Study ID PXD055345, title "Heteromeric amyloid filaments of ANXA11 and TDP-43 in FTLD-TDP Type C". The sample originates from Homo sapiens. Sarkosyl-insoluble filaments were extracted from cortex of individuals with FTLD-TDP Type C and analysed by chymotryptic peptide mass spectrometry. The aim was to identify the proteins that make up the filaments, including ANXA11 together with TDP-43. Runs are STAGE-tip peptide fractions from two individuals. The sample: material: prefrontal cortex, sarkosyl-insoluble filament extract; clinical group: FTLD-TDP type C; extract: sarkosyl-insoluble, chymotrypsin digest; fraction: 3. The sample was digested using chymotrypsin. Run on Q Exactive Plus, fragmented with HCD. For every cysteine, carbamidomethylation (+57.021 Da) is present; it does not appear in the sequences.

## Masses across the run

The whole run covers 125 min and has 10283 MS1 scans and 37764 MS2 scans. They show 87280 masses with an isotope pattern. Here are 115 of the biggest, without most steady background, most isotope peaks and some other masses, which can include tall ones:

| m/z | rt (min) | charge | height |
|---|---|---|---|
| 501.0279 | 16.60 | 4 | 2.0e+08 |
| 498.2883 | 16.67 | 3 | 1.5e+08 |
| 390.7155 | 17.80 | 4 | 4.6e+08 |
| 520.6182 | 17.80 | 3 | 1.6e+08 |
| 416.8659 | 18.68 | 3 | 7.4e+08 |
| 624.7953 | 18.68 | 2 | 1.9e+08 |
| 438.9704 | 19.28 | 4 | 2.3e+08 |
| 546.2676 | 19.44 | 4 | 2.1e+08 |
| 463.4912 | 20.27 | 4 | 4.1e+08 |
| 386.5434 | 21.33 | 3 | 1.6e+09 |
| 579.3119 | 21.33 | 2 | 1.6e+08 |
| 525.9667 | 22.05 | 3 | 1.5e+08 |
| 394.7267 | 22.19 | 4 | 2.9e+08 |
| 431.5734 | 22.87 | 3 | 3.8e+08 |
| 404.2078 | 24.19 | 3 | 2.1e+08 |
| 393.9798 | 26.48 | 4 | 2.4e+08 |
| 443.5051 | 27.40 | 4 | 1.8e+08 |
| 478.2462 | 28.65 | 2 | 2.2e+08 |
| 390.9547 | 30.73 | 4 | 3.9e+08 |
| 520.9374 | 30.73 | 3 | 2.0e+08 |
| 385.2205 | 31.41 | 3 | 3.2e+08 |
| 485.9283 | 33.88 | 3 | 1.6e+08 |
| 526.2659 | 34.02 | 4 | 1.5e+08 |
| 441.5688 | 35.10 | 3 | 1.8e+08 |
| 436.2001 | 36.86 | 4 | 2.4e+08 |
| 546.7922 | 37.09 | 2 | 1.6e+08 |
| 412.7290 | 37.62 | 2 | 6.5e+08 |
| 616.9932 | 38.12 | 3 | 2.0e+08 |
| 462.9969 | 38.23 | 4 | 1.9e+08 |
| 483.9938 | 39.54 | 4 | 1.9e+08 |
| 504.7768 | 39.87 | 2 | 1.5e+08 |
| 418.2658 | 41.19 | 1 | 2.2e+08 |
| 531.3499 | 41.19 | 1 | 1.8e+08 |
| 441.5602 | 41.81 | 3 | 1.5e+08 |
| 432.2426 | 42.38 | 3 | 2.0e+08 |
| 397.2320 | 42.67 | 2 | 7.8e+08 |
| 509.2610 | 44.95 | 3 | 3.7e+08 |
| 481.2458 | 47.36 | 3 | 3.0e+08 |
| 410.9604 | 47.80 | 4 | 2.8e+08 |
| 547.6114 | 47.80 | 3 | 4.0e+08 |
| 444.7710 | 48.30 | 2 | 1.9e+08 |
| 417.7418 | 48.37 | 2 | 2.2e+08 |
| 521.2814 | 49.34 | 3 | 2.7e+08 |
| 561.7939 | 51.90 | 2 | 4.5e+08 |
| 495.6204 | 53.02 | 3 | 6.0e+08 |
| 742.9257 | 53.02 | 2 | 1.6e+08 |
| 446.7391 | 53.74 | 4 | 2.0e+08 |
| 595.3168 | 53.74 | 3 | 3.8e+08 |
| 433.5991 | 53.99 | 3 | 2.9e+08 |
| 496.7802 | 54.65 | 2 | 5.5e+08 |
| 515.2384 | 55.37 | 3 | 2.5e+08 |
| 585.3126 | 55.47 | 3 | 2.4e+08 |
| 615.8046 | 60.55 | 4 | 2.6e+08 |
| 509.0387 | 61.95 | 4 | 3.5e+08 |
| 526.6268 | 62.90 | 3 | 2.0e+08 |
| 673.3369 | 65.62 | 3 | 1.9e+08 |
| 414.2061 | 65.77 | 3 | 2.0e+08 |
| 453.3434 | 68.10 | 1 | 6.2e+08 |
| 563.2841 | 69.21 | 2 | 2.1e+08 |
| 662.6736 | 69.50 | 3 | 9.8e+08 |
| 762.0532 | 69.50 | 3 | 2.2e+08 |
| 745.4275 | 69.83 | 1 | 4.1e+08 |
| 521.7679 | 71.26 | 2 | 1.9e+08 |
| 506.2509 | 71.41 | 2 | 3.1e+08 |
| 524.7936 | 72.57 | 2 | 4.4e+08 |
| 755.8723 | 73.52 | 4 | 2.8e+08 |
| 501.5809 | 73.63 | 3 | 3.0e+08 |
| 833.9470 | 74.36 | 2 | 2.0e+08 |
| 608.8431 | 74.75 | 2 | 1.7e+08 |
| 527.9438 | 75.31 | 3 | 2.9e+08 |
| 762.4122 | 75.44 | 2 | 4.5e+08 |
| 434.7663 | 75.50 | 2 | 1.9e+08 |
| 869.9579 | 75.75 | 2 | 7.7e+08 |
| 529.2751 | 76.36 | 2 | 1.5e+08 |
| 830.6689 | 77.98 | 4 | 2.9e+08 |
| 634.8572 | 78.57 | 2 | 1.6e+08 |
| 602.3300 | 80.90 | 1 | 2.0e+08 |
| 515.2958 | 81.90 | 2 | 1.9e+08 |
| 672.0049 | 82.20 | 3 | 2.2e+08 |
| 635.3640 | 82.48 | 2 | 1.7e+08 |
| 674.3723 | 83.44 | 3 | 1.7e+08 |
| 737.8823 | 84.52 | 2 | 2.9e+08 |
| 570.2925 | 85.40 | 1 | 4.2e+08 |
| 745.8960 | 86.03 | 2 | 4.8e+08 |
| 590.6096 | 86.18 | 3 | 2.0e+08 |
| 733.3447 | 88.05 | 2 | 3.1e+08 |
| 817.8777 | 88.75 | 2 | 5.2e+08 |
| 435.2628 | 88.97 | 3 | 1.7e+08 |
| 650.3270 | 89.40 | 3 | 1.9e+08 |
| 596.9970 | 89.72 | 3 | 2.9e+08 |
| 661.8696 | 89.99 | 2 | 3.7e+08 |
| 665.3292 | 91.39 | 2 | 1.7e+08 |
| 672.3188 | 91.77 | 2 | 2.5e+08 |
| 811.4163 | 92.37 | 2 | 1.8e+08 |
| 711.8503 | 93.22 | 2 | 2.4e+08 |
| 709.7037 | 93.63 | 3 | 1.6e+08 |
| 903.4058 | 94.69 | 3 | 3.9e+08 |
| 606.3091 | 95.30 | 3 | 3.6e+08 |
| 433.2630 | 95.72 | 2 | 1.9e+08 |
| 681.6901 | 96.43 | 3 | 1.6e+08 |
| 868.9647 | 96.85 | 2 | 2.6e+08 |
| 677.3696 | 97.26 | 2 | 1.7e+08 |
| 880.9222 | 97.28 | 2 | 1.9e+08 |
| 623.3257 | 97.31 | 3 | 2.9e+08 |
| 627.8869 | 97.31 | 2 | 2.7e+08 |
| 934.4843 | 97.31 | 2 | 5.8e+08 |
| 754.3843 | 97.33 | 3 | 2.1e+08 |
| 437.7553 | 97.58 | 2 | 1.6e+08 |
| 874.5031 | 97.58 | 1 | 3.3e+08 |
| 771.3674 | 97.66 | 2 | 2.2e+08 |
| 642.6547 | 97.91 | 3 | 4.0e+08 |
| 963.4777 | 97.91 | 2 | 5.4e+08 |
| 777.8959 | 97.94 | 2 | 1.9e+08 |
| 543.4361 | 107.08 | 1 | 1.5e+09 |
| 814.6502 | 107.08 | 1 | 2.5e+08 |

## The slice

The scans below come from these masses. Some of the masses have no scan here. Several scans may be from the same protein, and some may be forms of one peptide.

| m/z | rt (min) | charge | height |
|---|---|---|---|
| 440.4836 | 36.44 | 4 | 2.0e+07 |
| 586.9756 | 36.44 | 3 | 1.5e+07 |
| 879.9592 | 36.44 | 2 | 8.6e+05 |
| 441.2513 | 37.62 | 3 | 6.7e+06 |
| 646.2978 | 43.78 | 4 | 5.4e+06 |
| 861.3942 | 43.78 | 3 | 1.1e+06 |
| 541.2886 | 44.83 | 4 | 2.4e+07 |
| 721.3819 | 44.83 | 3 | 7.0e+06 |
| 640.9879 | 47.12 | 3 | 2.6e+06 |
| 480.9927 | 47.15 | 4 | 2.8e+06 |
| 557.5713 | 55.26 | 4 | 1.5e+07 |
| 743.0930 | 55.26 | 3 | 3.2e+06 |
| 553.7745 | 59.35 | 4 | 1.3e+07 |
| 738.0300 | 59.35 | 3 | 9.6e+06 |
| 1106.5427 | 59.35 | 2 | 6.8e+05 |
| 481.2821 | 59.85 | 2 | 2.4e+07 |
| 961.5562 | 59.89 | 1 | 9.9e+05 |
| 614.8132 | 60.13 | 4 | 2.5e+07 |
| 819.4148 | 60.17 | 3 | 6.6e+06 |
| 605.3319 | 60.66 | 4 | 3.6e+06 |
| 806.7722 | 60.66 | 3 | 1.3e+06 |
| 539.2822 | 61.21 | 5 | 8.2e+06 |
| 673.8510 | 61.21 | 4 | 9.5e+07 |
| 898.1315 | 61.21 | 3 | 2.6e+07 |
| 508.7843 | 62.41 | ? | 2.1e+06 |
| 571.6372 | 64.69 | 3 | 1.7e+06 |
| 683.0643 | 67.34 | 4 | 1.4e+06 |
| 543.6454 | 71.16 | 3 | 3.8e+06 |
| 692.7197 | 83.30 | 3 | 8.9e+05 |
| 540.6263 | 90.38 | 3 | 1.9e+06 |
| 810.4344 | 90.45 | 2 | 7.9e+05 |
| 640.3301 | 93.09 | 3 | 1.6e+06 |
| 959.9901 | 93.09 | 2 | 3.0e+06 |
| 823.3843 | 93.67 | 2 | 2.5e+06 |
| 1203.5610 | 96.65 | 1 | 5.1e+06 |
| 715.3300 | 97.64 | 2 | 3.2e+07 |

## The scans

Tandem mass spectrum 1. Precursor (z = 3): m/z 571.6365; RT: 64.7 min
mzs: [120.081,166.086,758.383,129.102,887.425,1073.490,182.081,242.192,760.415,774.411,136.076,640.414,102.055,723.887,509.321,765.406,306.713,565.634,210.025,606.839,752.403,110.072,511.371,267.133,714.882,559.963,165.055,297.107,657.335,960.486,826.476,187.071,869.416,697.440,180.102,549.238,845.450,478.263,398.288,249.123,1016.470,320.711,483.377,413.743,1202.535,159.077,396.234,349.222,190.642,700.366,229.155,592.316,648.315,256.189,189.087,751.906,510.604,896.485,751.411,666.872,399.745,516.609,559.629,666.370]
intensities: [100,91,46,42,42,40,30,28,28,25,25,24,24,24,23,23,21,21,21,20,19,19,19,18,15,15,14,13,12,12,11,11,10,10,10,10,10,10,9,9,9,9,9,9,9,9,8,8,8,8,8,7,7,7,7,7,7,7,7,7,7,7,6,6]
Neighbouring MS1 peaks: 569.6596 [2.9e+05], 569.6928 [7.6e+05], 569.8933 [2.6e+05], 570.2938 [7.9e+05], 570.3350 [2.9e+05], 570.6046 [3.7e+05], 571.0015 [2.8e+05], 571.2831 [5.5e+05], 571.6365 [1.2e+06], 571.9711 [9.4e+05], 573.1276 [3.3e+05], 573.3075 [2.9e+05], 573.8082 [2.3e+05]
Peak identities: 166.086 y1 | 267.133 y2 | 657.335 y5 | 758.383 y6 | 887.425 y7 | 1016.470 y8 | 1073.490 y9 | 1202.535 y10 | 398.288 b3 | 511.371 b4 | 256.189 b4++ | 640.414 b5 | 320.711 b5++ | 697.440 b6 | 349.222 b6++ | 826.476 b7 | 413.743 b7++ | 478.263 b8++ | 606.839 b10++ | 723.887 b12++ | 774.411 b13++ | 249.123 y2-H2O | 869.416 y7-H2O | 190.642 b3-H2O++ | 714.882 b12-H2O++ | 765.406 b13-H2O++ | 483.377 a4 | 565.634 prec-H2O+++ | 159.077 internal-EG-CO | 187.071 internal-EG | 189.087 internal-ST | 102.055 immonium E | 120.081 immonium F
Peptide call: RKLLEGEETRFSTF, 99%

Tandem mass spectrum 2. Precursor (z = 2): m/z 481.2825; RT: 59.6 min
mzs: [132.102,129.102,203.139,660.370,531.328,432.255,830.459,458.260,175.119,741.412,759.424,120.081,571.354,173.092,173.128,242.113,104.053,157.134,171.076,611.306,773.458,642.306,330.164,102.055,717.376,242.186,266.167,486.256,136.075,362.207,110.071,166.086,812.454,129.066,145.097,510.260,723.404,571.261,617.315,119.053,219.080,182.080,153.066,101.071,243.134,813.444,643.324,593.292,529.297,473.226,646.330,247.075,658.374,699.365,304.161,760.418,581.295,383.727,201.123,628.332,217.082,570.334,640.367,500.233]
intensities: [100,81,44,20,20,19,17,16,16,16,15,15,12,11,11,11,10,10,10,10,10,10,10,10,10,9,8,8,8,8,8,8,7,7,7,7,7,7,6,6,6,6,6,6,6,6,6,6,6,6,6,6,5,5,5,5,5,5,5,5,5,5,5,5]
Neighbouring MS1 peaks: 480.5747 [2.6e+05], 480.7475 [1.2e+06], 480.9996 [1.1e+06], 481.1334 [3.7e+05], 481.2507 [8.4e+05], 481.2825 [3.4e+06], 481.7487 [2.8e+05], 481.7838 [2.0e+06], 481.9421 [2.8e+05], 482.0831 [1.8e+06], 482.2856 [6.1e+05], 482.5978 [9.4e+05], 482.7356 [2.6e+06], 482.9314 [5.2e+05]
Peak identities: 132.102 y1 | 203.139 y2 | 242.186 b2 | 458.260 b4 | 658.374 b6 | 759.424 b7 | 830.459 b8 | 640.367 b6-H2O | 741.412 b7-H2O | 812.454 b8-H2O | 330.164 internal-TDI
Peptide call: LKTDISTAL, 99%

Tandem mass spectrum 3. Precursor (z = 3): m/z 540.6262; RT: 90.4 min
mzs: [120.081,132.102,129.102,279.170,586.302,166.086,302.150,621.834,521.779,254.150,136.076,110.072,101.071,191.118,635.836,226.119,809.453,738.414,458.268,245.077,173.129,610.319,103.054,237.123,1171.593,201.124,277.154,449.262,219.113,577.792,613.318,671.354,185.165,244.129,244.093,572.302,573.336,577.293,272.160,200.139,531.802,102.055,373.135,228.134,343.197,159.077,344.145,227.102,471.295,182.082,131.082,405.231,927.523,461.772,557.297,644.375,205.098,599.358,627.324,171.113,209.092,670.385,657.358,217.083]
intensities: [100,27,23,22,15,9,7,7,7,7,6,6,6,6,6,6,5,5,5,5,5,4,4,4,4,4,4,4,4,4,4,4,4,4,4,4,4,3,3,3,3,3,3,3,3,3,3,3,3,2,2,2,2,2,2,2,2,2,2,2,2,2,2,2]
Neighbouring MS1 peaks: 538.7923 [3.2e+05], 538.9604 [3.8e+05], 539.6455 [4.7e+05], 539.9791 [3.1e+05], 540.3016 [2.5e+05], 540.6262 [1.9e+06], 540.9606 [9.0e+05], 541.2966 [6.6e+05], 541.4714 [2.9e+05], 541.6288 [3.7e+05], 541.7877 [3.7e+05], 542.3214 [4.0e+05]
Peak identities: 132.102 y1 | 279.170 y2 | 244.129 b2 | 471.295 b4 | 599.358 b5 | 927.523 b8 | 521.779 b9++ | 1171.593 b10 | 586.302 b10++ | 635.836 b11++ | 671.354 b12++ | 226.119 b2-H2O | 227.102 b2-NH3 | 577.293 b10-H2O++ | 577.792 b10-NH3++ | 627.324 b11-NH3++ | 171.113 internal-VA | 173.129 internal-SL-CO | 191.118 internal-AF-CO | 200.139 internal-VQ-CO | 201.124 internal-SL | 217.083 internal-DE-CO | 219.113 internal-AF | 228.134 internal-VQ | 244.093 internal-QD | 245.077 internal-DE | 344.145 internal-DEV | 373.135 internal-QDE | 101.071 immonium Q | 102.055 immonium E | 120.081 immonium F
Peptide call: DKKVQSLQDEVAFL, 98%

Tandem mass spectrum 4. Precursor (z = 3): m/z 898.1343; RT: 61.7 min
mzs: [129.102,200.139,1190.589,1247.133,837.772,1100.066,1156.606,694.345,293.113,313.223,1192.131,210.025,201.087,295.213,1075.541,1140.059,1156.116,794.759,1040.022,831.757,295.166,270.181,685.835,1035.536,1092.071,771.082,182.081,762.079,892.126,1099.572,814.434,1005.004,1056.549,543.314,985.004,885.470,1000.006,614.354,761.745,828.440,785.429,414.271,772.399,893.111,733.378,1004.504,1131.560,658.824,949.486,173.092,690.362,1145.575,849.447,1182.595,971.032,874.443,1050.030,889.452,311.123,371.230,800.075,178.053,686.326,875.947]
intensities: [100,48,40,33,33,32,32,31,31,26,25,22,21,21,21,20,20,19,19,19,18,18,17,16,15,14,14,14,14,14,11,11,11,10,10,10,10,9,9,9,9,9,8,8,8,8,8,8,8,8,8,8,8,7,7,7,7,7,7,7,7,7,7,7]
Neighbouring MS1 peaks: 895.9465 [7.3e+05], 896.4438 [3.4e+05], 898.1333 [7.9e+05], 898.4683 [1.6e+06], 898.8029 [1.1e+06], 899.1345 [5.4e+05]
Peak identities: 182.081 y1 | 311.123 y2 | 690.362 y12++ | 875.947 y15++ | 1004.504 y17++ | 1040.022 y18++ | 1075.541 y19++ | 1140.059 y20++ | 1190.589 y21++ | 1247.133 y22++ | 831.757 y22+++ | 200.139 b2 | 313.223 b3 | 414.271 b4 | 543.314 b5 | 614.354 b6 | 814.434 b8 | 1099.572 b20++ | 1156.116 b21++ | 293.113 y2-H2O | 295.213 b3-H2O | 892.126 prec-H2O+++ | 1005.004 y17++ isotope | 1100.066 b20++ isotope
Peptide call: AKLTEAAEQNKEAIRSAKEEIAEY, 99%

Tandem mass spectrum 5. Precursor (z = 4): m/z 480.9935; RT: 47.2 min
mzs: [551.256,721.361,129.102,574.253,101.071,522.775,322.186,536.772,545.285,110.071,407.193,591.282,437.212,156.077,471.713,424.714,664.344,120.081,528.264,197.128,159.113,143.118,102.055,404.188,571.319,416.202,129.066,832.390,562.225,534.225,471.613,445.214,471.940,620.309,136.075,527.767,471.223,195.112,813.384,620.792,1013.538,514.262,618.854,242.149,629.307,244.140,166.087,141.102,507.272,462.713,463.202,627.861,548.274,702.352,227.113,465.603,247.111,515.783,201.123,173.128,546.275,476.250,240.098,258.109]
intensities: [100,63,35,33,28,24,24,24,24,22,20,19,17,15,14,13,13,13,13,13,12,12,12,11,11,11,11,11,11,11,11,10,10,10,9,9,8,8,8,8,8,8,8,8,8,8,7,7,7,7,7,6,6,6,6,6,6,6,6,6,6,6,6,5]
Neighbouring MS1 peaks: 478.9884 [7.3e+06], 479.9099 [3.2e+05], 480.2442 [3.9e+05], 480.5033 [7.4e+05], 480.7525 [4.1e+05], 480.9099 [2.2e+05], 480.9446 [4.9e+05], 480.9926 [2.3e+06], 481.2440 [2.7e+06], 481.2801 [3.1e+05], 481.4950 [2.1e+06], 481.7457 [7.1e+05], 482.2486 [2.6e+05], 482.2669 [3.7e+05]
Peak identities: 166.087 y1 | 322.186 y2 | 437.212 y3 | 551.256 y4 | 664.344 y5 | 721.361 y6 | 244.140 b2 | 445.214 b4 | 574.253 b5 | 702.352 b6 | 416.202 b7++ | 536.772 b9++ | 629.307 b11++ | 534.225 y4-NH3 | 832.390 y7-NH3 | 227.113 b2-NH3 | 813.384 b7-H2O | 407.193 b7-H2O++ | 471.223 b8-H2O++ | 471.713 b8-NH3++ | 527.767 b9-H2O++ | 528.264 b9-NH3++ | 620.309 b11-H2O++ | 620.792 b11-NH3++ | 240.098 internal-EQ-H2O | 242.149 internal-QL | 258.109 internal-EQ | 101.071 immonium Q | 102.055 immonium E | 120.081 immonium F
Peptide call: SRSNEKEQLQGLNDRF, 99%

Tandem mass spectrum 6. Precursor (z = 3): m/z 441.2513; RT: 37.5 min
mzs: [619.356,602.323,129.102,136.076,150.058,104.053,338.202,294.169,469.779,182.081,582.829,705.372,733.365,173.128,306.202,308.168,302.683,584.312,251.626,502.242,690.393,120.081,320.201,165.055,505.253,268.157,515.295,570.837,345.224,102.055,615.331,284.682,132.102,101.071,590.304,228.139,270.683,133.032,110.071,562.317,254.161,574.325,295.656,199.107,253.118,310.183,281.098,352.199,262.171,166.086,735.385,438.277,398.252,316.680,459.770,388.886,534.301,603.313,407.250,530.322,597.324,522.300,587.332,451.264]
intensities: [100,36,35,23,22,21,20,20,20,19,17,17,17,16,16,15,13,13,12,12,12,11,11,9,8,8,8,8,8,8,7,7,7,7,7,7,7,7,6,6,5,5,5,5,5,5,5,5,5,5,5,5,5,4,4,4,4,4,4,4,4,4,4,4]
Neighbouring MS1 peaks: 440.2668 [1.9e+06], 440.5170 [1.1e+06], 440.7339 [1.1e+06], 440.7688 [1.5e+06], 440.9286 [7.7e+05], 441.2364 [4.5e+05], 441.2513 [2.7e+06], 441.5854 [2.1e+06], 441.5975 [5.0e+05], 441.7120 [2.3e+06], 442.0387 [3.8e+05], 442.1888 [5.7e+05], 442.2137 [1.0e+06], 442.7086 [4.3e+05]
Peak identities: 182.081 y1 | 253.118 y2 | 522.300 y4 | 619.356 y5 | 310.183 y5++ | 690.393 y6 | 597.324 y10++ | 316.680 b5++ | 352.199 b6++ | 570.837 b10++ | 502.242 b4-NH3 | 251.626 b4-NH3++ | 615.331 b5-NH3 | 308.168 b5-NH3++ | 254.161 internal-PR | 104.053 immonium M | 136.076 immonium Y
Peptide call: KRSM(+15.99)LAPRLAY, 99%

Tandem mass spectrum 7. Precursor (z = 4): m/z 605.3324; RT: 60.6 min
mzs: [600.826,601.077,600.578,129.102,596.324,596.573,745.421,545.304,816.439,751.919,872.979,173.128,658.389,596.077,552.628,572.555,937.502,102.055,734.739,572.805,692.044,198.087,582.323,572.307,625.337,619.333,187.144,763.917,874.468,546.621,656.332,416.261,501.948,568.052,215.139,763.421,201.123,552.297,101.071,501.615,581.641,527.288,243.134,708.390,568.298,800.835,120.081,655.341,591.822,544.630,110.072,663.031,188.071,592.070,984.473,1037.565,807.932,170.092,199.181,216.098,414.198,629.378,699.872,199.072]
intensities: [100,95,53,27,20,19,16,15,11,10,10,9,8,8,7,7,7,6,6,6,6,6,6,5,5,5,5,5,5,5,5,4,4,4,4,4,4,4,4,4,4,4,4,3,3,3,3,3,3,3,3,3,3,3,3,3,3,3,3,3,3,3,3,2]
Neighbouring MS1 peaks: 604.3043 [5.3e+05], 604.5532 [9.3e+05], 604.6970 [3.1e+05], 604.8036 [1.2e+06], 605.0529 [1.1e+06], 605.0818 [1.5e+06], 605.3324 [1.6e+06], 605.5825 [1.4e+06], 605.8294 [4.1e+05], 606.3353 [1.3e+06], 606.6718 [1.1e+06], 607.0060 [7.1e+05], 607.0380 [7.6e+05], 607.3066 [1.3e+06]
Peak identities: 416.261 y3 | 545.304 y4 | 658.389 y5 | 745.421 y6 | 874.468 y7 | 751.919 y13++ | 501.615 y13+++ | 816.439 y14++ | 544.630 y14+++ | 872.979 y15++ | 582.323 y15+++ | 937.502 y16++ | 625.337 y16+++ | 663.031 y17+++ | 1037.565 y18++ | 692.044 y18+++ | 734.739 y19+++ | 216.098 b2 | 243.134 y2-NH3 | 572.307 y10-NH3++ | 807.932 y14-NH3++ | 198.087 b2-H2O | 199.072 b2-NH3 | 414.198 b4-NH3 | 527.288 b5-NH3 | 655.341 b6-H2O | 656.332 b6-NH3 | 763.421 b14-H2O++ | 763.917 b14-NH3++ | 101.071 a1 | 600.578 prec-H2O++++ | 600.826 prec-NH3++++ | 173.128 internal-SI-CO | 201.123 internal-SI | 102.055 immonium E | 501.948 y13+++ isotope | 572.805 y10-NH3++ isotope | 601.077 prec-NH3++++ isotope
Peptide call: QSKSIELESVRGTKESLERQL with an M+1 precursor, 99%

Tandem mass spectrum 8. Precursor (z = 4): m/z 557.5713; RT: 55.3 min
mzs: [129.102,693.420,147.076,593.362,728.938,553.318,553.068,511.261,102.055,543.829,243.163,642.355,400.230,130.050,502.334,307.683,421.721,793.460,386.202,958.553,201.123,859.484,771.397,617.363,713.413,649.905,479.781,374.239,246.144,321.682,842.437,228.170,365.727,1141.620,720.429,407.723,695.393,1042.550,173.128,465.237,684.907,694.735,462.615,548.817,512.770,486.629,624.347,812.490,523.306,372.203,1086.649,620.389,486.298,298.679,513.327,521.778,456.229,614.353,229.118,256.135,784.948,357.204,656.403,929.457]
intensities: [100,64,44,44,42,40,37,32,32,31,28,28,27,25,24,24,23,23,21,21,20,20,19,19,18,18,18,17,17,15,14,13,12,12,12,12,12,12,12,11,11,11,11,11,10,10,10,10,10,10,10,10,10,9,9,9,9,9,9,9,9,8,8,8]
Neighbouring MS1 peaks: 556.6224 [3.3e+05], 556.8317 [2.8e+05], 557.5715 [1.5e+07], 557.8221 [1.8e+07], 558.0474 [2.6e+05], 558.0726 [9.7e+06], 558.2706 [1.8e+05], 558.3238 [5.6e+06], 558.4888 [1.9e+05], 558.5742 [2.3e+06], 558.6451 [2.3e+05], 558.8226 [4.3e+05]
Peak identities: 147.076 y1 | 246.144 y2 | 374.239 y3 | 502.334 y4 | 617.363 y5 | 365.727 y6++ | 859.484 y7 | 958.553 y8 | 479.781 y8++ | 1086.649 y9 | 543.829 y9++ | 593.362 y10++ | 649.905 y11++ | 693.420 y12++ | 462.615 y12+++ | 728.938 y13++ | 486.298 y13+++ | 793.460 y14++ | 400.230 b3 | 642.355 b5 | 321.682 b5++ | 771.397 b6 | 386.202 b6++ | 842.437 b7 | 421.721 b7++ | 465.237 b8++ | 1042.550 b9 | 521.778 b9++ | 1141.620 b10 | 130.050 y1-NH3 | 229.118 y2-NH3 | 713.413 y6-NH3 | 720.429 y13-NH3++ | 784.948 y14-NH3++ | 624.347 b5-H2O | 456.229 b8-H2O++ | 512.770 b9-H2O++ | 553.068 prec-H2O++++ | 553.318 prec-NH3++++ | 173.128 internal-SL-CO | 201.123 internal-SL | 228.170 internal-VK | 102.055 immonium E | 486.629 y13+++ isotope
Peptide call: RKDIEEASLVKVELDKKVQ, 98%

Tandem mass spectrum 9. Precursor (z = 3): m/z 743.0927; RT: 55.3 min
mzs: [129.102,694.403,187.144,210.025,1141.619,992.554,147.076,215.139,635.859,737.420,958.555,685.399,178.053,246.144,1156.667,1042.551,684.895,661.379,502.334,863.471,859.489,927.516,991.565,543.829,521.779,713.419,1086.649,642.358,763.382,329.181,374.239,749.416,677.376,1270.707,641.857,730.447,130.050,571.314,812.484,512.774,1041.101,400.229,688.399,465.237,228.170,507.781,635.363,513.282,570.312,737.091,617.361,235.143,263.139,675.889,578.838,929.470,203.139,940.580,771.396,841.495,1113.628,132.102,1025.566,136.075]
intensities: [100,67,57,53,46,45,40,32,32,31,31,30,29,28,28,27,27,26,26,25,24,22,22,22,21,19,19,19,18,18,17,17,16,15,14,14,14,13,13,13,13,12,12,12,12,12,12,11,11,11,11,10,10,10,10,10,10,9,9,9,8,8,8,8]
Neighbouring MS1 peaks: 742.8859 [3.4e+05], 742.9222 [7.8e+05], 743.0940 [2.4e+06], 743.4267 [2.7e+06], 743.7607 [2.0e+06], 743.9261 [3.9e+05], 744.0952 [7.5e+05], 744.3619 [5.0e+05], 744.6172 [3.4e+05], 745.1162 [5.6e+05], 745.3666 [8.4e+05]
The same neutral mass as scan 8, at another charge and at about the same time. Shared peaks include scan 8's y2, y3, y4, y5, y7, y8, y9 and y9++.
Peak identities: 147.076 y1 | 246.144 y2 | 374.239 y3 | 502.334 y4 | 617.361 y5 | 730.447 y6 | 859.489 y7 | 958.555 y8 | 1086.649 y9 | 543.829 y9++ | 400.229 b3 | 642.358 b5 | 771.396 b6 | 929.470 b8 | 465.237 b8++ | 1042.551 b9 | 521.779 b9++ | 1141.619 b10 | 571.314 b10++ | 635.363 b11++ | 684.895 b12++ | 749.416 b13++ | 863.471 b15++ | 927.516 b16++ | 991.565 b17++ | 1041.101 b18++ | 130.050 y1-NH3 | 713.419 y6-NH3 | 512.774 b9-H2O++ | 675.889 b12-H2O++ | 1113.628 a10 | 737.091 prec-H2O+++ | 737.420 prec-NH3+++ | 228.170 internal-VK | 685.399 b12++ isotope
Peptide call: RKDIEEASLVKVELDKKVQ, 99%

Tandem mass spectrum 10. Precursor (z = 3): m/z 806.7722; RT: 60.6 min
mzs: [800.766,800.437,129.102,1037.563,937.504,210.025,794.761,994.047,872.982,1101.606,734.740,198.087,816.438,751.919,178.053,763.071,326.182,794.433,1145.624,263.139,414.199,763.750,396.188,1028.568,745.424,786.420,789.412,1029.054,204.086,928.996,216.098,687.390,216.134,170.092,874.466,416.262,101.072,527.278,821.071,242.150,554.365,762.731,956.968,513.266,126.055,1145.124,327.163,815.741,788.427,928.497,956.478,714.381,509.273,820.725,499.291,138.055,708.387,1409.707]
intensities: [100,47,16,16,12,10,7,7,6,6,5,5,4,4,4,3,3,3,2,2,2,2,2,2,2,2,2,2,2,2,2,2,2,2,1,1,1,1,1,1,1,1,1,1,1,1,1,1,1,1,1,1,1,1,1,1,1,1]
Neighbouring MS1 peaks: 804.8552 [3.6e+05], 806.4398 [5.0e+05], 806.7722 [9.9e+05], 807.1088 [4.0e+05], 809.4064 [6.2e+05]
Peak identities: 416.262 y3 | 745.424 y6 | 874.466 y7 | 751.919 y13++ | 816.438 y14++ | 872.982 y15++ | 937.504 y16++ | 994.047 y17++ | 1037.563 y18++ | 1101.606 y19++ | 734.740 y19+++ | 1145.124 y20++ | 763.750 y20+++ | 216.098 b2 | 242.150 y2-H2O | 928.996 y16-NH3++ | 1029.054 y18-NH3++ | 198.087 b2-H2O | 326.182 b3-H2O | 327.163 b3-NH3 | 414.199 b4-NH3 | 527.278 b5-NH3 | 928.497 b17-NH3++ | 101.072 a1 | 800.437 prec-H2O+++ | 800.766 prec-NH3+++ | 216.134 internal-SK | 1145.624 y20++ isotope
Peptide call: QSKSIELESVRGTKESLERQL with an M+1 precursor, 99%

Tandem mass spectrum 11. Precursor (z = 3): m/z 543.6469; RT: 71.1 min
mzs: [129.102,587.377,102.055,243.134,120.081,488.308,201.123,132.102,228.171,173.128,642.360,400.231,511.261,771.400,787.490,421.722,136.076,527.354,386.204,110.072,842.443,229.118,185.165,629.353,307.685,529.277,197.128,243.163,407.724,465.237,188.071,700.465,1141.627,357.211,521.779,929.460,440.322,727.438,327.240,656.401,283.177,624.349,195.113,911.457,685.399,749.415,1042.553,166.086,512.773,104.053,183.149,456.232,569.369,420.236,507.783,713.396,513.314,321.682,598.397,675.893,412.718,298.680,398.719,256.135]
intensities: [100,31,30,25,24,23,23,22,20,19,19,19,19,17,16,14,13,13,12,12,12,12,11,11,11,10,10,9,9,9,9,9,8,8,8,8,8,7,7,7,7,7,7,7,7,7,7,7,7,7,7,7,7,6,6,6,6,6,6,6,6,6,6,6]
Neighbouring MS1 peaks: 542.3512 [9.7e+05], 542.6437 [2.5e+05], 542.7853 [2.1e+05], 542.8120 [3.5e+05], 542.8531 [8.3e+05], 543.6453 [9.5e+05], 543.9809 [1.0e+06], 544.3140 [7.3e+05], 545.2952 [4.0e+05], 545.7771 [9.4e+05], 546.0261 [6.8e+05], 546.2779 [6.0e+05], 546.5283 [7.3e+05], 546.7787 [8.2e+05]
Compared with scan 8, the neutral mass is about 598.34 Da lighter. The peaks in common include that scan's b6, b6++, b7, b7++, b8++, b9, b9++ and b10. Moved by the same mass: scan 8's y9 to 488.308 (y4 here).
Peak identities: 132.102 y1 | 488.308 y4 | 587.377 y5 | 700.465 y6 | 787.490 y7 | 400.231 b3 | 513.314 b4 | 642.360 b5 | 321.682 b5++ | 771.400 b6 | 386.204 b6++ | 842.443 b7 | 421.722 b7++ | 929.460 b8 | 465.237 b8++ | 1042.553 b9 | 521.779 b9++ | 1141.627 b10 | 749.415 b13++ | 243.134 y2-H2O | 569.369 y5-H2O | 624.349 b5-H2O | 412.718 b7-H2O++ | 911.457 b8-H2O | 456.232 b8-H2O++ | 512.773 b9-H2O++ | 675.893 b12-H2O++ | 173.128 internal-SL-CO | 201.123 internal-SL | 228.171 internal-VK | 229.118 internal-DI | 327.240 internal-VKV | 357.211 internal-KDI | 440.322 internal-LVKV | 102.055 immonium E
Peptide call: RKDIEEASLVKVEL, 99%

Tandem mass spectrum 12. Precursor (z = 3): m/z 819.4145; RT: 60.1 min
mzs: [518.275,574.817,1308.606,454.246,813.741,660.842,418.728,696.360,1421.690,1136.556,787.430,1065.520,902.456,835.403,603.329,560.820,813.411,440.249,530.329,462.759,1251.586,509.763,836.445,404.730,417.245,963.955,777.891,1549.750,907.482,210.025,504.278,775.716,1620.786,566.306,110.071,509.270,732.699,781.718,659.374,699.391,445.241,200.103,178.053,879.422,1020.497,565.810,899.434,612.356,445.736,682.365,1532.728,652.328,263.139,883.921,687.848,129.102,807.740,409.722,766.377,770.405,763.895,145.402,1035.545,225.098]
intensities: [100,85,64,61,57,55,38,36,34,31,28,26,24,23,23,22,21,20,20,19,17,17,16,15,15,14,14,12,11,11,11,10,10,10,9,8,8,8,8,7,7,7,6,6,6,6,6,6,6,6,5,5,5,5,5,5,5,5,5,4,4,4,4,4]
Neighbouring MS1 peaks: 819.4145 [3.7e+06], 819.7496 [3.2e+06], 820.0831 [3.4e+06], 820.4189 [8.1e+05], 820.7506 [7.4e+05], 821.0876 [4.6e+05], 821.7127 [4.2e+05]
Peak identities: 417.245 y3 | 530.329 y4 | 659.374 y5 | 787.430 y6 | 902.456 y7 | 1065.520 y8 | 1136.556 y9 | 1251.586 y10 | 1308.606 y11 | 1421.690 y12 | 1549.750 y13 | 1620.786 y14 | 879.422 y15++ | 612.356 b5 | 699.391 b6 | 836.445 b7 | 418.728 b7++ | 907.482 b8 | 454.246 b8++ | 1035.545 b9 | 518.275 b9++ | 574.817 b10++ | 603.329 b11++ | 660.842 b12++ | 696.360 b13++ | 777.891 b14++ | 835.403 b15++ | 899.434 b16++ | 963.955 b17++ | 1020.497 b18++ | 770.405 y6-NH3 | 1532.728 y13-NH3 | 766.377 y13-H2O++ | 682.365 b6-NH3 | 409.722 b7-H2O++ | 445.241 b8-H2O++ | 445.736 b8-NH3++ | 509.270 b9-H2O++ | 509.763 b9-NH3++ | 565.810 b10-H2O++ | 566.306 b10-NH3++ | 652.328 b12-NH3++ | 687.848 b13-NH3++ | 813.411 prec-H2O+++ | 813.741 prec-NH3+++ | 200.103 internal-QA | 225.098 internal-SH | 110.071 immonium H
Peptide call: RQKQASHAQLGDAYDQEIREL, 99%

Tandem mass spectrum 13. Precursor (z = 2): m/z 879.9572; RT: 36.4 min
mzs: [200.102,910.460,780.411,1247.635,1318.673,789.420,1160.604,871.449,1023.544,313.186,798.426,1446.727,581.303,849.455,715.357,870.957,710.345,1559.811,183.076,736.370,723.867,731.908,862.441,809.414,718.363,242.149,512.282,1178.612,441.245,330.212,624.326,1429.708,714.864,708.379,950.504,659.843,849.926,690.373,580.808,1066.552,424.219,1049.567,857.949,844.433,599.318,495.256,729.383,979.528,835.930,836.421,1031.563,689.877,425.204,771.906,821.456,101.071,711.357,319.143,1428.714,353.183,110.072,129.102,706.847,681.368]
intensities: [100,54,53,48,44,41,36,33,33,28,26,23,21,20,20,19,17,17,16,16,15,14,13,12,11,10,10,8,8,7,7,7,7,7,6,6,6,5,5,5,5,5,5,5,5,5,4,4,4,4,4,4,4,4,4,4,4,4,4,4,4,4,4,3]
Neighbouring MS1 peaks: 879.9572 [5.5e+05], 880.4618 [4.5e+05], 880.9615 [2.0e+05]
Peak identities: 425.204 y3 | 581.303 y4 | 710.345 y5 | 809.414 y6 | 910.460 y7 | 1023.544 y8 | 1160.604 y9 | 580.808 y9++ | 1247.635 y10 | 624.326 y10++ | 1318.673 y11 | 659.843 y11++ | 1446.727 y12 | 723.867 y12++ | 1559.811 y13 | 780.411 y13++ | 844.433 y14++ | 200.102 b2 | 313.186 b3 | 441.245 b4 | 512.282 b5 | 599.318 b6 | 736.370 b7 | 849.455 b8 | 950.504 b9 | 1049.567 b10 | 1178.612 b11 | 731.908 b13++ | 789.420 b14++ | 1428.714 y12-H2O | 1429.708 y12-NH3 | 714.864 y12-H2O++ | 715.357 y12-NH3++ | 835.930 y14-NH3++ | 183.076 b2-NH3 | 424.219 b4-NH3 | 495.256 b5-NH3 | 718.363 b7-H2O | 1031.563 b10-H2O | 708.379 a7 | 821.456 a8 | 870.957 prec-H2O++ | 871.449 prec-NH3++ | 242.149 internal-QI | 101.071 immonium Q | 110.072 immonium H
Peptide call: AQIQASHITVERKDY, 99%

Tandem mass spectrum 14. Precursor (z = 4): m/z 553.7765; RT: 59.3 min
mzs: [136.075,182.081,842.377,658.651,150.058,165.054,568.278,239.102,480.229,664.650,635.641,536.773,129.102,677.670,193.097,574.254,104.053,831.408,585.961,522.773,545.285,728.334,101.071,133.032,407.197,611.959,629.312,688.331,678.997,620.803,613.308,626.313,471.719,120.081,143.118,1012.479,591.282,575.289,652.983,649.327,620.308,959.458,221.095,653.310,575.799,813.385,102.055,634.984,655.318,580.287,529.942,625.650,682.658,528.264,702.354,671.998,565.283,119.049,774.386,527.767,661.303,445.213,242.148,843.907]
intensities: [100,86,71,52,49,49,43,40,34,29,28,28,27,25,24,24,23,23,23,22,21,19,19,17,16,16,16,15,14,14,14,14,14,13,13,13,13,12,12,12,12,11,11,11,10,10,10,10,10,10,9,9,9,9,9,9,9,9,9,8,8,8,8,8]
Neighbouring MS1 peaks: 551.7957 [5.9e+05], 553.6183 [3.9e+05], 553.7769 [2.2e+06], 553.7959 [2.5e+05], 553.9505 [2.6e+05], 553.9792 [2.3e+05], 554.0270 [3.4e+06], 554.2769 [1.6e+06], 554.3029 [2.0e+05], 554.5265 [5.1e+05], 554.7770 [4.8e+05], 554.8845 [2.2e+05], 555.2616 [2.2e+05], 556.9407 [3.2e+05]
Relative to scan 5, the neutral mass is about 291.13 Da heavier. Shared peaks include scan 5's b4, b5, b6, b9++ and b11++. Shifted by that mass: scan 5's y2 to 613.308 (y5 here), y3 to 728.334 (y6 here), y4 to 842.377 (y7 here), y6 to 1012.479 (y9 here).
Peak identities: 182.081 y1 | 239.102 y2 | 613.308 y5 | 728.334 y6 | 842.377 y7 | 1012.479 y9 | 445.213 b4 | 574.254 b5 | 702.354 b6 | 959.458 b8 | 480.229 b8++ | 536.773 b9++ | 629.312 b11++ | 585.961 b15+++ | 634.984 b16+++ | 677.670 b18+++ | 813.385 b7-H2O | 407.197 b7-H2O++ | 471.719 b8-NH3++ | 527.767 b9-H2O++ | 620.308 b11-H2O++ | 620.803 b11-NH3++ | 242.148 internal-QL | 101.071 immonium Q | 102.055 immonium E | 120.081 immonium F | 136.075 immonium Y | 528.264 b9-H2O++ isotope
Peptide call: SRSNEKEQLQGLNDRFAGY, 99%

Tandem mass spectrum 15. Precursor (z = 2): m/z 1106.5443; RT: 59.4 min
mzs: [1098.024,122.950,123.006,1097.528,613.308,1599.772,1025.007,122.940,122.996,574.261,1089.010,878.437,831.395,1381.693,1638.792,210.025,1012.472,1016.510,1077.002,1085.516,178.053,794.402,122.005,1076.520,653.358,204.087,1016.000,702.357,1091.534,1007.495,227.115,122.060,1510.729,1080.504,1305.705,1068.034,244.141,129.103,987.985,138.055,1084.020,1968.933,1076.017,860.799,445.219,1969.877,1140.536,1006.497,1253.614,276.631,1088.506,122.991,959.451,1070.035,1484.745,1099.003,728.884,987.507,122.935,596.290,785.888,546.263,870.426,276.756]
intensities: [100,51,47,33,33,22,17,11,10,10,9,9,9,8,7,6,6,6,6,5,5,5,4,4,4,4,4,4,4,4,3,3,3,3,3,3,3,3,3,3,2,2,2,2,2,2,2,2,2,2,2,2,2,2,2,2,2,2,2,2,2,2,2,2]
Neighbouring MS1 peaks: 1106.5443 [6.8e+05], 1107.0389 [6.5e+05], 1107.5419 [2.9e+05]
Same neutral mass as scan 14, in a different charge state and at about the same time. The peaks in common include that scan's b4, b5, b6, b8, y5 and y9.
Peak identities: 613.308 y5 | 1012.472 y9 | 1140.536 y10 | 1253.614 y11 | 1381.693 y12 | 1510.729 y13 | 1638.792 y14 | 1968.933 y17 | 244.141 b2 | 445.219 b4 | 574.261 b5 | 702.357 b6 | 831.395 b7 | 959.451 b8 | 1484.745 b13 | 1599.772 b14 | 878.437 b15++ | 987.507 b17++ | 1016.000 b18++ | 596.290 y5-NH3 | 227.115 b2-NH3 | 1007.495 b18-NH3++ | 546.263 a5 | 1097.528 prec-H2O++ | 1098.024 prec-NH3++ | 1016.510 b18++ isotope
Peptide call: SRSNEKEQLQGLNDRFAGY, 99%

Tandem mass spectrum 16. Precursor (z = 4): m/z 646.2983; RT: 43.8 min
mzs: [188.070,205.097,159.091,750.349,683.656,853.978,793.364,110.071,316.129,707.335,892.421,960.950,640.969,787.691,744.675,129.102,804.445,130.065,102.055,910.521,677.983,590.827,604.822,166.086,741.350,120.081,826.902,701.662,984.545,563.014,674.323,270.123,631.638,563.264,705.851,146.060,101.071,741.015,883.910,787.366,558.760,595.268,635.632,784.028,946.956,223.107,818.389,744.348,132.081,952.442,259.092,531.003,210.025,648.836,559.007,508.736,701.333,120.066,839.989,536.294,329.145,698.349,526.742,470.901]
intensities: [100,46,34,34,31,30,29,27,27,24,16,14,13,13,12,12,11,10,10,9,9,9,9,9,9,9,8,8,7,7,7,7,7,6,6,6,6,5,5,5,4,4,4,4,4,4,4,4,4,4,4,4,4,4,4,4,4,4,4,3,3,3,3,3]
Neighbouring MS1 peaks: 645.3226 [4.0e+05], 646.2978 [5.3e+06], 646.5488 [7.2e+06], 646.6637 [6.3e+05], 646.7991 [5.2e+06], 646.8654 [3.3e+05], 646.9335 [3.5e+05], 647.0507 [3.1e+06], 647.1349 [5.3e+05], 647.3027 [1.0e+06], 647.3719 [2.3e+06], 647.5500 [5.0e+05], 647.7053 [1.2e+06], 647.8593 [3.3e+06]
Peak identities: 205.097 y1 | 984.545 b8 | 536.294 b9++ | 604.822 b10++ | 705.851 b12++ | 470.901 b12+++ | 826.902 b14++ | 892.421 b15++ | 960.950 b16++ | 640.969 b16+++ | 683.656 b17+++ | 707.335 b18+++ | 750.349 b19+++ | 793.364 b20+++ | 316.129 y2-H2O | 818.389 b14-NH3++ | 883.910 b15-NH3++ | 952.442 b16-NH3++ | 259.092 internal-EE | 329.145 internal-QAE | 101.071 immonium Q | 102.055 immonium E | 110.071 immonium H | 159.091 immonium W
Peptide call: KEIRSQLESHSDQNMHQAEEW, 99%

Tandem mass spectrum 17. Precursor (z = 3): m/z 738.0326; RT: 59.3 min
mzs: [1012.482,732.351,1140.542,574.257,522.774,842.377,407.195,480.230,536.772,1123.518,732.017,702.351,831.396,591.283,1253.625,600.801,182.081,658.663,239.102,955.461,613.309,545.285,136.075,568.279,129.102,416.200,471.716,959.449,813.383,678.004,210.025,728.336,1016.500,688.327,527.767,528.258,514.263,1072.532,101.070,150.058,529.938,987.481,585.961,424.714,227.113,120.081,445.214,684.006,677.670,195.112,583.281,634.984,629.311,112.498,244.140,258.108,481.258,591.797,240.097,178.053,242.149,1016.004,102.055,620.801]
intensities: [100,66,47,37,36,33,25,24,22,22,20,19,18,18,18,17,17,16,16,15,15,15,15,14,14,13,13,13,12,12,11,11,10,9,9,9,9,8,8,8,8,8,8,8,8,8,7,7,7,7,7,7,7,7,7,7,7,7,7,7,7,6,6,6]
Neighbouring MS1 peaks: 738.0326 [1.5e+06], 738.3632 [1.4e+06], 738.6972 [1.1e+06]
The same neutral mass as scan 14, in a different charge state and at about the same time. The peaks in common include scan 14's b9++, b11++, y1, y2, y5, y6, y7 and y9.
Peak identities: 182.081 y1 | 239.102 y2 | 613.309 y5 | 728.336 y6 | 842.377 y7 | 955.461 y8 | 1012.482 y9 | 1140.542 y10 | 1253.625 y11 | 244.140 b2 | 445.214 b4 | 574.257 b5 | 702.351 b6 | 831.396 b7 | 416.200 b7++ | 959.449 b8 | 480.230 b8++ | 1072.532 b9 | 536.772 b9++ | 600.801 b10++ | 629.311 b11++ | 1016.004 b18++ | 1123.518 y10-NH3 | 227.113 b2-NH3 | 813.383 b7-H2O | 407.195 b7-H2O++ | 471.716 b8-NH3++ | 527.767 b9-H2O++ | 528.258 b9-NH3++ | 591.797 b10-H2O++ | 620.801 b11-NH3++ | 732.351 prec-NH3+++ | 240.097 internal-EQ-H2O | 242.149 internal-QL | 258.108 internal-EQ | 101.070 immonium Q | 102.055 immonium E | 120.081 immonium F | 136.075 immonium Y | 1016.500 b18++ isotope
Peptide call: SRSNEKEQLQGLNDRFAGY, 99%

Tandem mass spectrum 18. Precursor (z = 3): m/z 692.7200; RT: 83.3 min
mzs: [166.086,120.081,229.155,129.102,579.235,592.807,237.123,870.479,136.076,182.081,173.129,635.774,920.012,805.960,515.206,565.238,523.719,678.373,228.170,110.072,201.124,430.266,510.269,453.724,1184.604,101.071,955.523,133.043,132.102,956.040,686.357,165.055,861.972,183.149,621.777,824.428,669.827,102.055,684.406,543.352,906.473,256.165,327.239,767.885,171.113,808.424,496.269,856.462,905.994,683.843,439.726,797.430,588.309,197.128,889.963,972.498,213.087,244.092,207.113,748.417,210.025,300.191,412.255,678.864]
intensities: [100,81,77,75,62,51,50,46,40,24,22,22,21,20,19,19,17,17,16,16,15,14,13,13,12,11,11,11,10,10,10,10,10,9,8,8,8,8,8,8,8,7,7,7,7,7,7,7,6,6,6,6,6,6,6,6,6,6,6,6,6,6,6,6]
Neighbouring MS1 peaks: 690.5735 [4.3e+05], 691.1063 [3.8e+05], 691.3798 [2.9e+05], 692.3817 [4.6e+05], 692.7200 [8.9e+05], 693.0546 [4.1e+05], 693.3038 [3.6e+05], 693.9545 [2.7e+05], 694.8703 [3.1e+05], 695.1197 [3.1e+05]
Peak identities: 166.086 y1 | 237.123 y2 | 228.170 b2 | 327.239 b3 | 805.960 b14++ | 870.479 b15++ | 920.012 b16++ | 955.523 b17++ | 861.972 b15-NH3++ | 101.071 immonium Q | 102.055 immonium E | 120.081 immonium F
Peptide call: VKVELDKKVQSLQDEVAF with an M+1 precursor, 90%

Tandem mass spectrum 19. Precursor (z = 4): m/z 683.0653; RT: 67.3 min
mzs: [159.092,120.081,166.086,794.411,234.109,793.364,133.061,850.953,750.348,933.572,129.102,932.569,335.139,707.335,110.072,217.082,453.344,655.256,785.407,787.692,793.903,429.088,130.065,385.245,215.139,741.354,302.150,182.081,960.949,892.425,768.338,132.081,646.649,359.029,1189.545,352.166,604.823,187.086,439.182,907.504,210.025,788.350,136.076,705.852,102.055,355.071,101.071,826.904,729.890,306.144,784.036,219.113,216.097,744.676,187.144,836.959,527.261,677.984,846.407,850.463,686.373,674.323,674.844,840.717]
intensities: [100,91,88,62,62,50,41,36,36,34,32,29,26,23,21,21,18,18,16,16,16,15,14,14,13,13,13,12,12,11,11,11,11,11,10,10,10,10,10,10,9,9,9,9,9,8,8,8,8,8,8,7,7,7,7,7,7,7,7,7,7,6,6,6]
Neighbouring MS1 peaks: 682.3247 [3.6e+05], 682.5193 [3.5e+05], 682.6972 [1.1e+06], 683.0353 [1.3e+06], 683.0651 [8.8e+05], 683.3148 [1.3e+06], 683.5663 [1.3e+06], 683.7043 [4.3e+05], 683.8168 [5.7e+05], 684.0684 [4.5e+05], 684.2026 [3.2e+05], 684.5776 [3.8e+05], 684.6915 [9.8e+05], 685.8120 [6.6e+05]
Relative to scan 16, this peptide measures about 147.07 Da heavier. Shared peaks include scan 16's b10++, b12++, b14++, b15++, b16++, b18+++, b19+++ and b20+++. Shifted by that mass: that scan's y1 to 352.166 (y2 here).
Peak identities: 166.086 y1 | 352.166 y2 | 604.823 b10++ | 705.852 b12++ | 826.904 b14++ | 892.425 b15++ | 960.949 b16++ | 707.335 b18+++ | 750.348 b19+++ | 1189.545 b20++ | 793.364 b20+++ | 101.071 immonium Q | 102.055 immonium E | 110.072 immonium H | 120.081 immonium F | 159.092 immonium W
Peptide call: KEIRSQLESHSDQNMHQAEEWF, 90%

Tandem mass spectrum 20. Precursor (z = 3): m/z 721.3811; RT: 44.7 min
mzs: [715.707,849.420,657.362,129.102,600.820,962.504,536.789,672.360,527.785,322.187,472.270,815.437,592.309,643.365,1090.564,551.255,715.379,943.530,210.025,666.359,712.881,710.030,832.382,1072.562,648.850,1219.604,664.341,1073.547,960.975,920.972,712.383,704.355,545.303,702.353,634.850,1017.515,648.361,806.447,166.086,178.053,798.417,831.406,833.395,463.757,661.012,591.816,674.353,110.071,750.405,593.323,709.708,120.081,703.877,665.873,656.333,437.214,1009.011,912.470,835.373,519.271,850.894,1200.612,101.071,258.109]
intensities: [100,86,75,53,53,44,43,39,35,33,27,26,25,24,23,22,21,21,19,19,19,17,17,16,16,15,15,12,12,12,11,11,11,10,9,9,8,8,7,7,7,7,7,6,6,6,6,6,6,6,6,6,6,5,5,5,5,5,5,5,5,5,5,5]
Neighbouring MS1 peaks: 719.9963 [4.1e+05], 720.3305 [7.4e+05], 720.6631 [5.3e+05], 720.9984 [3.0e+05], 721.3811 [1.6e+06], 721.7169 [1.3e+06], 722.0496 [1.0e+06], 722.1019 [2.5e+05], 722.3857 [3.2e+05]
Compared with scan 5, the neutral mass is about 241.18 Da heavier. Recurring here: scan 5's y1, y2, y3, y4 and y5. Moved by the same mass, divided by the ion's charge: that scan's b5 to 815.437 (b7 here), b6 to 943.530 (b8 here), b7++ to 536.789 (b9++ here), b9++ to 657.362 (b11++ here).
Peak identities: 166.086 y1 | 322.187 y2 | 437.214 y3 | 551.255 y4 | 664.341 y5 | 849.420 y7 | 962.504 y8 | 1090.564 y9 | 1219.604 y10 | 674.353 y11++ | 960.975 y16++ | 1017.515 y17++ | 815.437 b7 | 943.530 b8 | 472.270 b8++ | 536.789 b9++ | 600.820 b10++ | 657.362 b11++ | 806.447 b14++ | 920.972 b16++ | 831.406 y7-H2O | 1009.011 y17-NH3++ | 798.417 b7-NH3 | 463.757 b8-NH3++ | 527.785 b9-H2O++ | 591.816 b10-H2O++ | 592.309 b10-NH3++ | 648.361 b11-H2O++ | 648.850 b11-NH3++ | 712.383 b12-H2O++ | 712.881 b12-NH3++ | 912.470 b16-NH3++ | 715.379 prec-H2O+++ | 715.707 prec-NH3+++ | 258.109 internal-EQ | 101.071 immonium Q | 120.081 immonium F
Peptide call: KLSRSNEKEQLQGLNDRF, 99%

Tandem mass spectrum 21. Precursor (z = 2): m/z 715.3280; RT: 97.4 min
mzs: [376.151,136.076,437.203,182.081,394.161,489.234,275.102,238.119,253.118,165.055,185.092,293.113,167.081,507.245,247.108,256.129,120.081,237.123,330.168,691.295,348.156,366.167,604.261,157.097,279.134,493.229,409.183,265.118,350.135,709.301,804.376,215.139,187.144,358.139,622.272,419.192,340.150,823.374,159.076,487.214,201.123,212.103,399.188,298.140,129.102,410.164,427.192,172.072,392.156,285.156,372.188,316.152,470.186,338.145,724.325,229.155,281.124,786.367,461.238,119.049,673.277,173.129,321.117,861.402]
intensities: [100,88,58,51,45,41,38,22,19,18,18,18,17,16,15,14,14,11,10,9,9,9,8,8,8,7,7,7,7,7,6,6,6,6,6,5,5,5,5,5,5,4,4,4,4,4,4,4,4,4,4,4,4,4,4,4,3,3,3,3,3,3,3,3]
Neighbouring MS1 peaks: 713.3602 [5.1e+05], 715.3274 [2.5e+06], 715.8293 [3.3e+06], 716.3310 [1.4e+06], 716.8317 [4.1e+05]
Peak identities: 182.081 y1 | 253.118 y2 | 340.150 y3 | 437.203 y4 | 293.113 b2 | 394.161 b3 | 507.245 b4 | 622.272 b5 | 709.301 b6 | 419.192 y4-H2O | 275.102 b2-H2O | 376.151 b3-H2O | 489.234 b4-H2O | 604.261 b5-H2O | 691.295 b6-H2O | 804.376 b7-H2O | 861.402 b8-H2O | 265.118 a2 | 366.167 a3 | 157.097 internal-PS-CO | 159.076 internal-SA | 167.081 internal-PS-H2O | 172.072 internal-GN | 173.129 internal-SL-CO | 185.092 internal-PS | 187.144 internal-TL-CO | 201.123 internal-SL | 212.103 internal-NP | 215.139 internal-TL | 238.119 internal-PSA-H2O | 256.129 internal-PSA | 285.156 internal-LGN | 298.140 internal-LDS-H2O | 316.152 internal-LDS | 330.168 internal-TLD | 372.188 internal-SLGN | 493.229 internal-YTLD | 136.076 immonium Y
Peptide call: (+42.01)-SYTLDSLGNPSAY, 99%

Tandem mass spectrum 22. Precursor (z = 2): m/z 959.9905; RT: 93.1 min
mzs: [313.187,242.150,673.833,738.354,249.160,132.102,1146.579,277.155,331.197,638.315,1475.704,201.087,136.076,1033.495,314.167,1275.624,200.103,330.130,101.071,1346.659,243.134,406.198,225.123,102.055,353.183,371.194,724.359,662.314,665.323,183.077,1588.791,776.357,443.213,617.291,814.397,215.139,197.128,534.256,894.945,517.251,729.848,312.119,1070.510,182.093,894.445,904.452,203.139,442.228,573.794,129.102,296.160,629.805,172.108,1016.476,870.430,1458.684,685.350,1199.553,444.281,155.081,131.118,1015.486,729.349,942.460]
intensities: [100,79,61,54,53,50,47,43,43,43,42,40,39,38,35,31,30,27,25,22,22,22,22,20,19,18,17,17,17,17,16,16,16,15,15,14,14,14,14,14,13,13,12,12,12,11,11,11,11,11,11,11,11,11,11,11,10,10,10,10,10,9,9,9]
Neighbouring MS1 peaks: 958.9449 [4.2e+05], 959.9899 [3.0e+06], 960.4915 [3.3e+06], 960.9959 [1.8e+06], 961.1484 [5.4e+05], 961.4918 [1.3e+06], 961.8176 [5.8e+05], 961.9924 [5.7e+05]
Peak identities: 132.102 y1 | 203.139 y2 | 331.197 y3 | 444.281 y4 | 277.155 b2 | 406.198 b3 | 534.256 b4 | 662.314 b5 | 776.357 b6 | 904.452 b7 | 1033.495 b8 | 517.251 b8++ | 1146.579 b9 | 573.794 b9++ | 1275.624 b10 | 638.315 b10++ | 1346.659 b11 | 673.833 b11++ | 1475.704 b12 | 738.354 b12++ | 1588.791 b13 | 894.445 b15++ | 313.187 y3-H2O | 1015.486 b8-H2O | 1016.476 b8-NH3 | 629.805 b10-NH3++ | 665.323 b11-NH3++ | 1458.684 b12-NH3 | 729.349 b12-H2O++ | 729.848 b12-NH3++ | 249.160 a2 | 172.108 internal-QA-CO | 183.077 internal-EA-H2O | 200.103 internal-QA | 201.087 internal-EA | 215.139 internal-LE-CO | 225.123 internal-LE-H2O | 242.150 internal-IQ | 243.134 internal-LE | 312.119 internal-EAE-H2O | 330.130 internal-EAE | 353.183 internal-LEQ-H2O | 371.194 internal-LEQ | 442.228 internal-AEIQ | 443.213 internal-EIEA | 101.071 immonium Q | 102.055 immonium E | 136.076 immonium Y | 894.945 b15++ isotope
Peptide call: YLEQQNKEIEAEIQAL, 99%

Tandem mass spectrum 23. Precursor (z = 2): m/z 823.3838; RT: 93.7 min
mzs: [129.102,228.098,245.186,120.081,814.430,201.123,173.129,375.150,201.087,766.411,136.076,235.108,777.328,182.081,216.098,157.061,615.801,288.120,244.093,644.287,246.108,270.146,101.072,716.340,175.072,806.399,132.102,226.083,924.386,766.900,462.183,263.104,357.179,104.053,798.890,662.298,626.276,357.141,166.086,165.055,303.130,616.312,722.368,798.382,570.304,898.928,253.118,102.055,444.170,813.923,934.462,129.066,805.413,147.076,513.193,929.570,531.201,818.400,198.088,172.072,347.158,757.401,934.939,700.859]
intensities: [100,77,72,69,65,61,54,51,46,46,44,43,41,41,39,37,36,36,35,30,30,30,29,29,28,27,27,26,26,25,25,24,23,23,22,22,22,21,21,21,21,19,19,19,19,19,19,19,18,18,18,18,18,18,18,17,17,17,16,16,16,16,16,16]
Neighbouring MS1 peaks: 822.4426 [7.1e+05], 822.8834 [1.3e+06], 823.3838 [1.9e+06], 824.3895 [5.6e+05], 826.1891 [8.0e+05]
Peak identities: 132.102 y1 | 245.186 y2 | 175.072 b2 | 246.108 b3 | 375.150 b4 | 462.183 b5 | 662.298 b7 | 777.328 b8 | 924.386 b9 | 157.061 b2-H2O | 228.098 b3-H2O | 357.141 b4-H2O | 444.170 b5-H2O | 531.201 b6-H2O | 644.287 b7-H2O | 147.076 a2 | 347.158 a4 | 288.120 internal-SAE | 303.130 internal-SQS | 101.072 immonium Q | 102.055 immonium E | 120.081 immonium F
Peptide call: SSAESSLDFSQSSSLL with an M+1 precursor, 99%

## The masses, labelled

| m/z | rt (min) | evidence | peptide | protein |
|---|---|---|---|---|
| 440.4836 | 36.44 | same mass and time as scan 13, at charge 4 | AQIQASHITVERKDY | NEFM |
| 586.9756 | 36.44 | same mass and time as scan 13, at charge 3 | AQIQASHITVERKDY | NEFM |
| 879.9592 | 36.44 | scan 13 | AQIQASHITVERKDY | NEFM |
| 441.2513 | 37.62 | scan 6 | KRSM(+15.99)LAPRLAY | NEFM |
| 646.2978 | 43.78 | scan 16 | KEIRSQLESHSDQNMHQAEEW | NEFM |
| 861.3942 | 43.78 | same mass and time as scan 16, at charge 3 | KEIRSQLESHSDQNMHQAEEW | NEFM |
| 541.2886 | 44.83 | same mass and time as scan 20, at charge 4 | KLSRSNEKEQLQGLNDRF | NEFM |
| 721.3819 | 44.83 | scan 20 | KLSRSNEKEQLQGLNDRF | NEFM |
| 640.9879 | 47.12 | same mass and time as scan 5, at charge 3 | SRSNEKEQLQGLNDRF | NEFM |
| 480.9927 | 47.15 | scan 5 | SRSNEKEQLQGLNDRF | NEFM |
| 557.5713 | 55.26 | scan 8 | RKDIEEASLVKVELDKKVQ | NEFM |
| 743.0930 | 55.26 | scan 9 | RKDIEEASLVKVELDKKVQ | NEFM |
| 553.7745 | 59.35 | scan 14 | SRSNEKEQLQGLNDRFAGY | NEFM |
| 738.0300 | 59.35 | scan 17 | SRSNEKEQLQGLNDRFAGY | NEFM |
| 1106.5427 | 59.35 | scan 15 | SRSNEKEQLQGLNDRFAGY | NEFM |
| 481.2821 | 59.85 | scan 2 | LKTDISTAL | NEFM |
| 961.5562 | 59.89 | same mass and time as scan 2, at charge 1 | LKTDISTAL | NEFM |
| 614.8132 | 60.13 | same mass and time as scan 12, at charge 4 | RQKQASHAQLGDAYDQEIREL | NEFM |
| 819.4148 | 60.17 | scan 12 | RQKQASHAQLGDAYDQEIREL | NEFM |
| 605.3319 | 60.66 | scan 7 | QSKSIELESVRGTKESLERQL with an M+1 precursor | NEFM |
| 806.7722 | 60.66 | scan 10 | QSKSIELESVRGTKESLERQL with an M+1 precursor | NEFM |
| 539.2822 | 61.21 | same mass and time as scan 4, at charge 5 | AKLTEAAEQNKEAIRSAKEEIAEY | NEFM |
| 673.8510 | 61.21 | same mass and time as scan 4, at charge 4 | AKLTEAAEQNKEAIRSAKEEIAEY | NEFM |
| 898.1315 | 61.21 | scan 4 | AKLTEAAEQNKEAIRSAKEEIAEY | NEFM |
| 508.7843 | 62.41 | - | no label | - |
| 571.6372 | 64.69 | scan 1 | RKLLEGEETRFSTF | NEFM |
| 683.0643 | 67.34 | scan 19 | KEIRSQLESHSDQNMHQAEEWF | NEFM |
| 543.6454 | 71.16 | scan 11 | RKDIEEASLVKVEL | NEFM |
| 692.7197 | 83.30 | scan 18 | VKVELDKKVQSLQDEVAF with an M+1 precursor | NEFM |
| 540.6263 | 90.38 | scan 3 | DKKVQSLQDEVAFL | NEFM |
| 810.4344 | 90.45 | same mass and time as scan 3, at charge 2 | DKKVQSLQDEVAFL | NEFM |
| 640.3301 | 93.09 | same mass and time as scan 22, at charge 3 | YLEQQNKEIEAEIQAL | NEFM |
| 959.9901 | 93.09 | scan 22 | YLEQQNKEIEAEIQAL | NEFM |
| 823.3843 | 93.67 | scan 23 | SSAESSLDFSQSSSLL with an M+1 precursor | NEFM |
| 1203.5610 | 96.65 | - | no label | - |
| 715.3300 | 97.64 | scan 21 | (+42.01)-SYTLDSLGNPSAY | NEFM |

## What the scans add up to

- Scans 1, 2, 3, 4, 5, 6, 7, 8, 9, 10, 11, 12, 13, 14, 15, 16, 17, 18, 19, 20, 21, 22 and 23: 19 peptides of Neurofilament medium polypeptide (NEFM, P07197). These scans cover residues 2-14, 53-63, 69-84, 95-115, 121-157, 207-234, 247-292, 297-320, 325-345 and 402-415 of its 916 residues.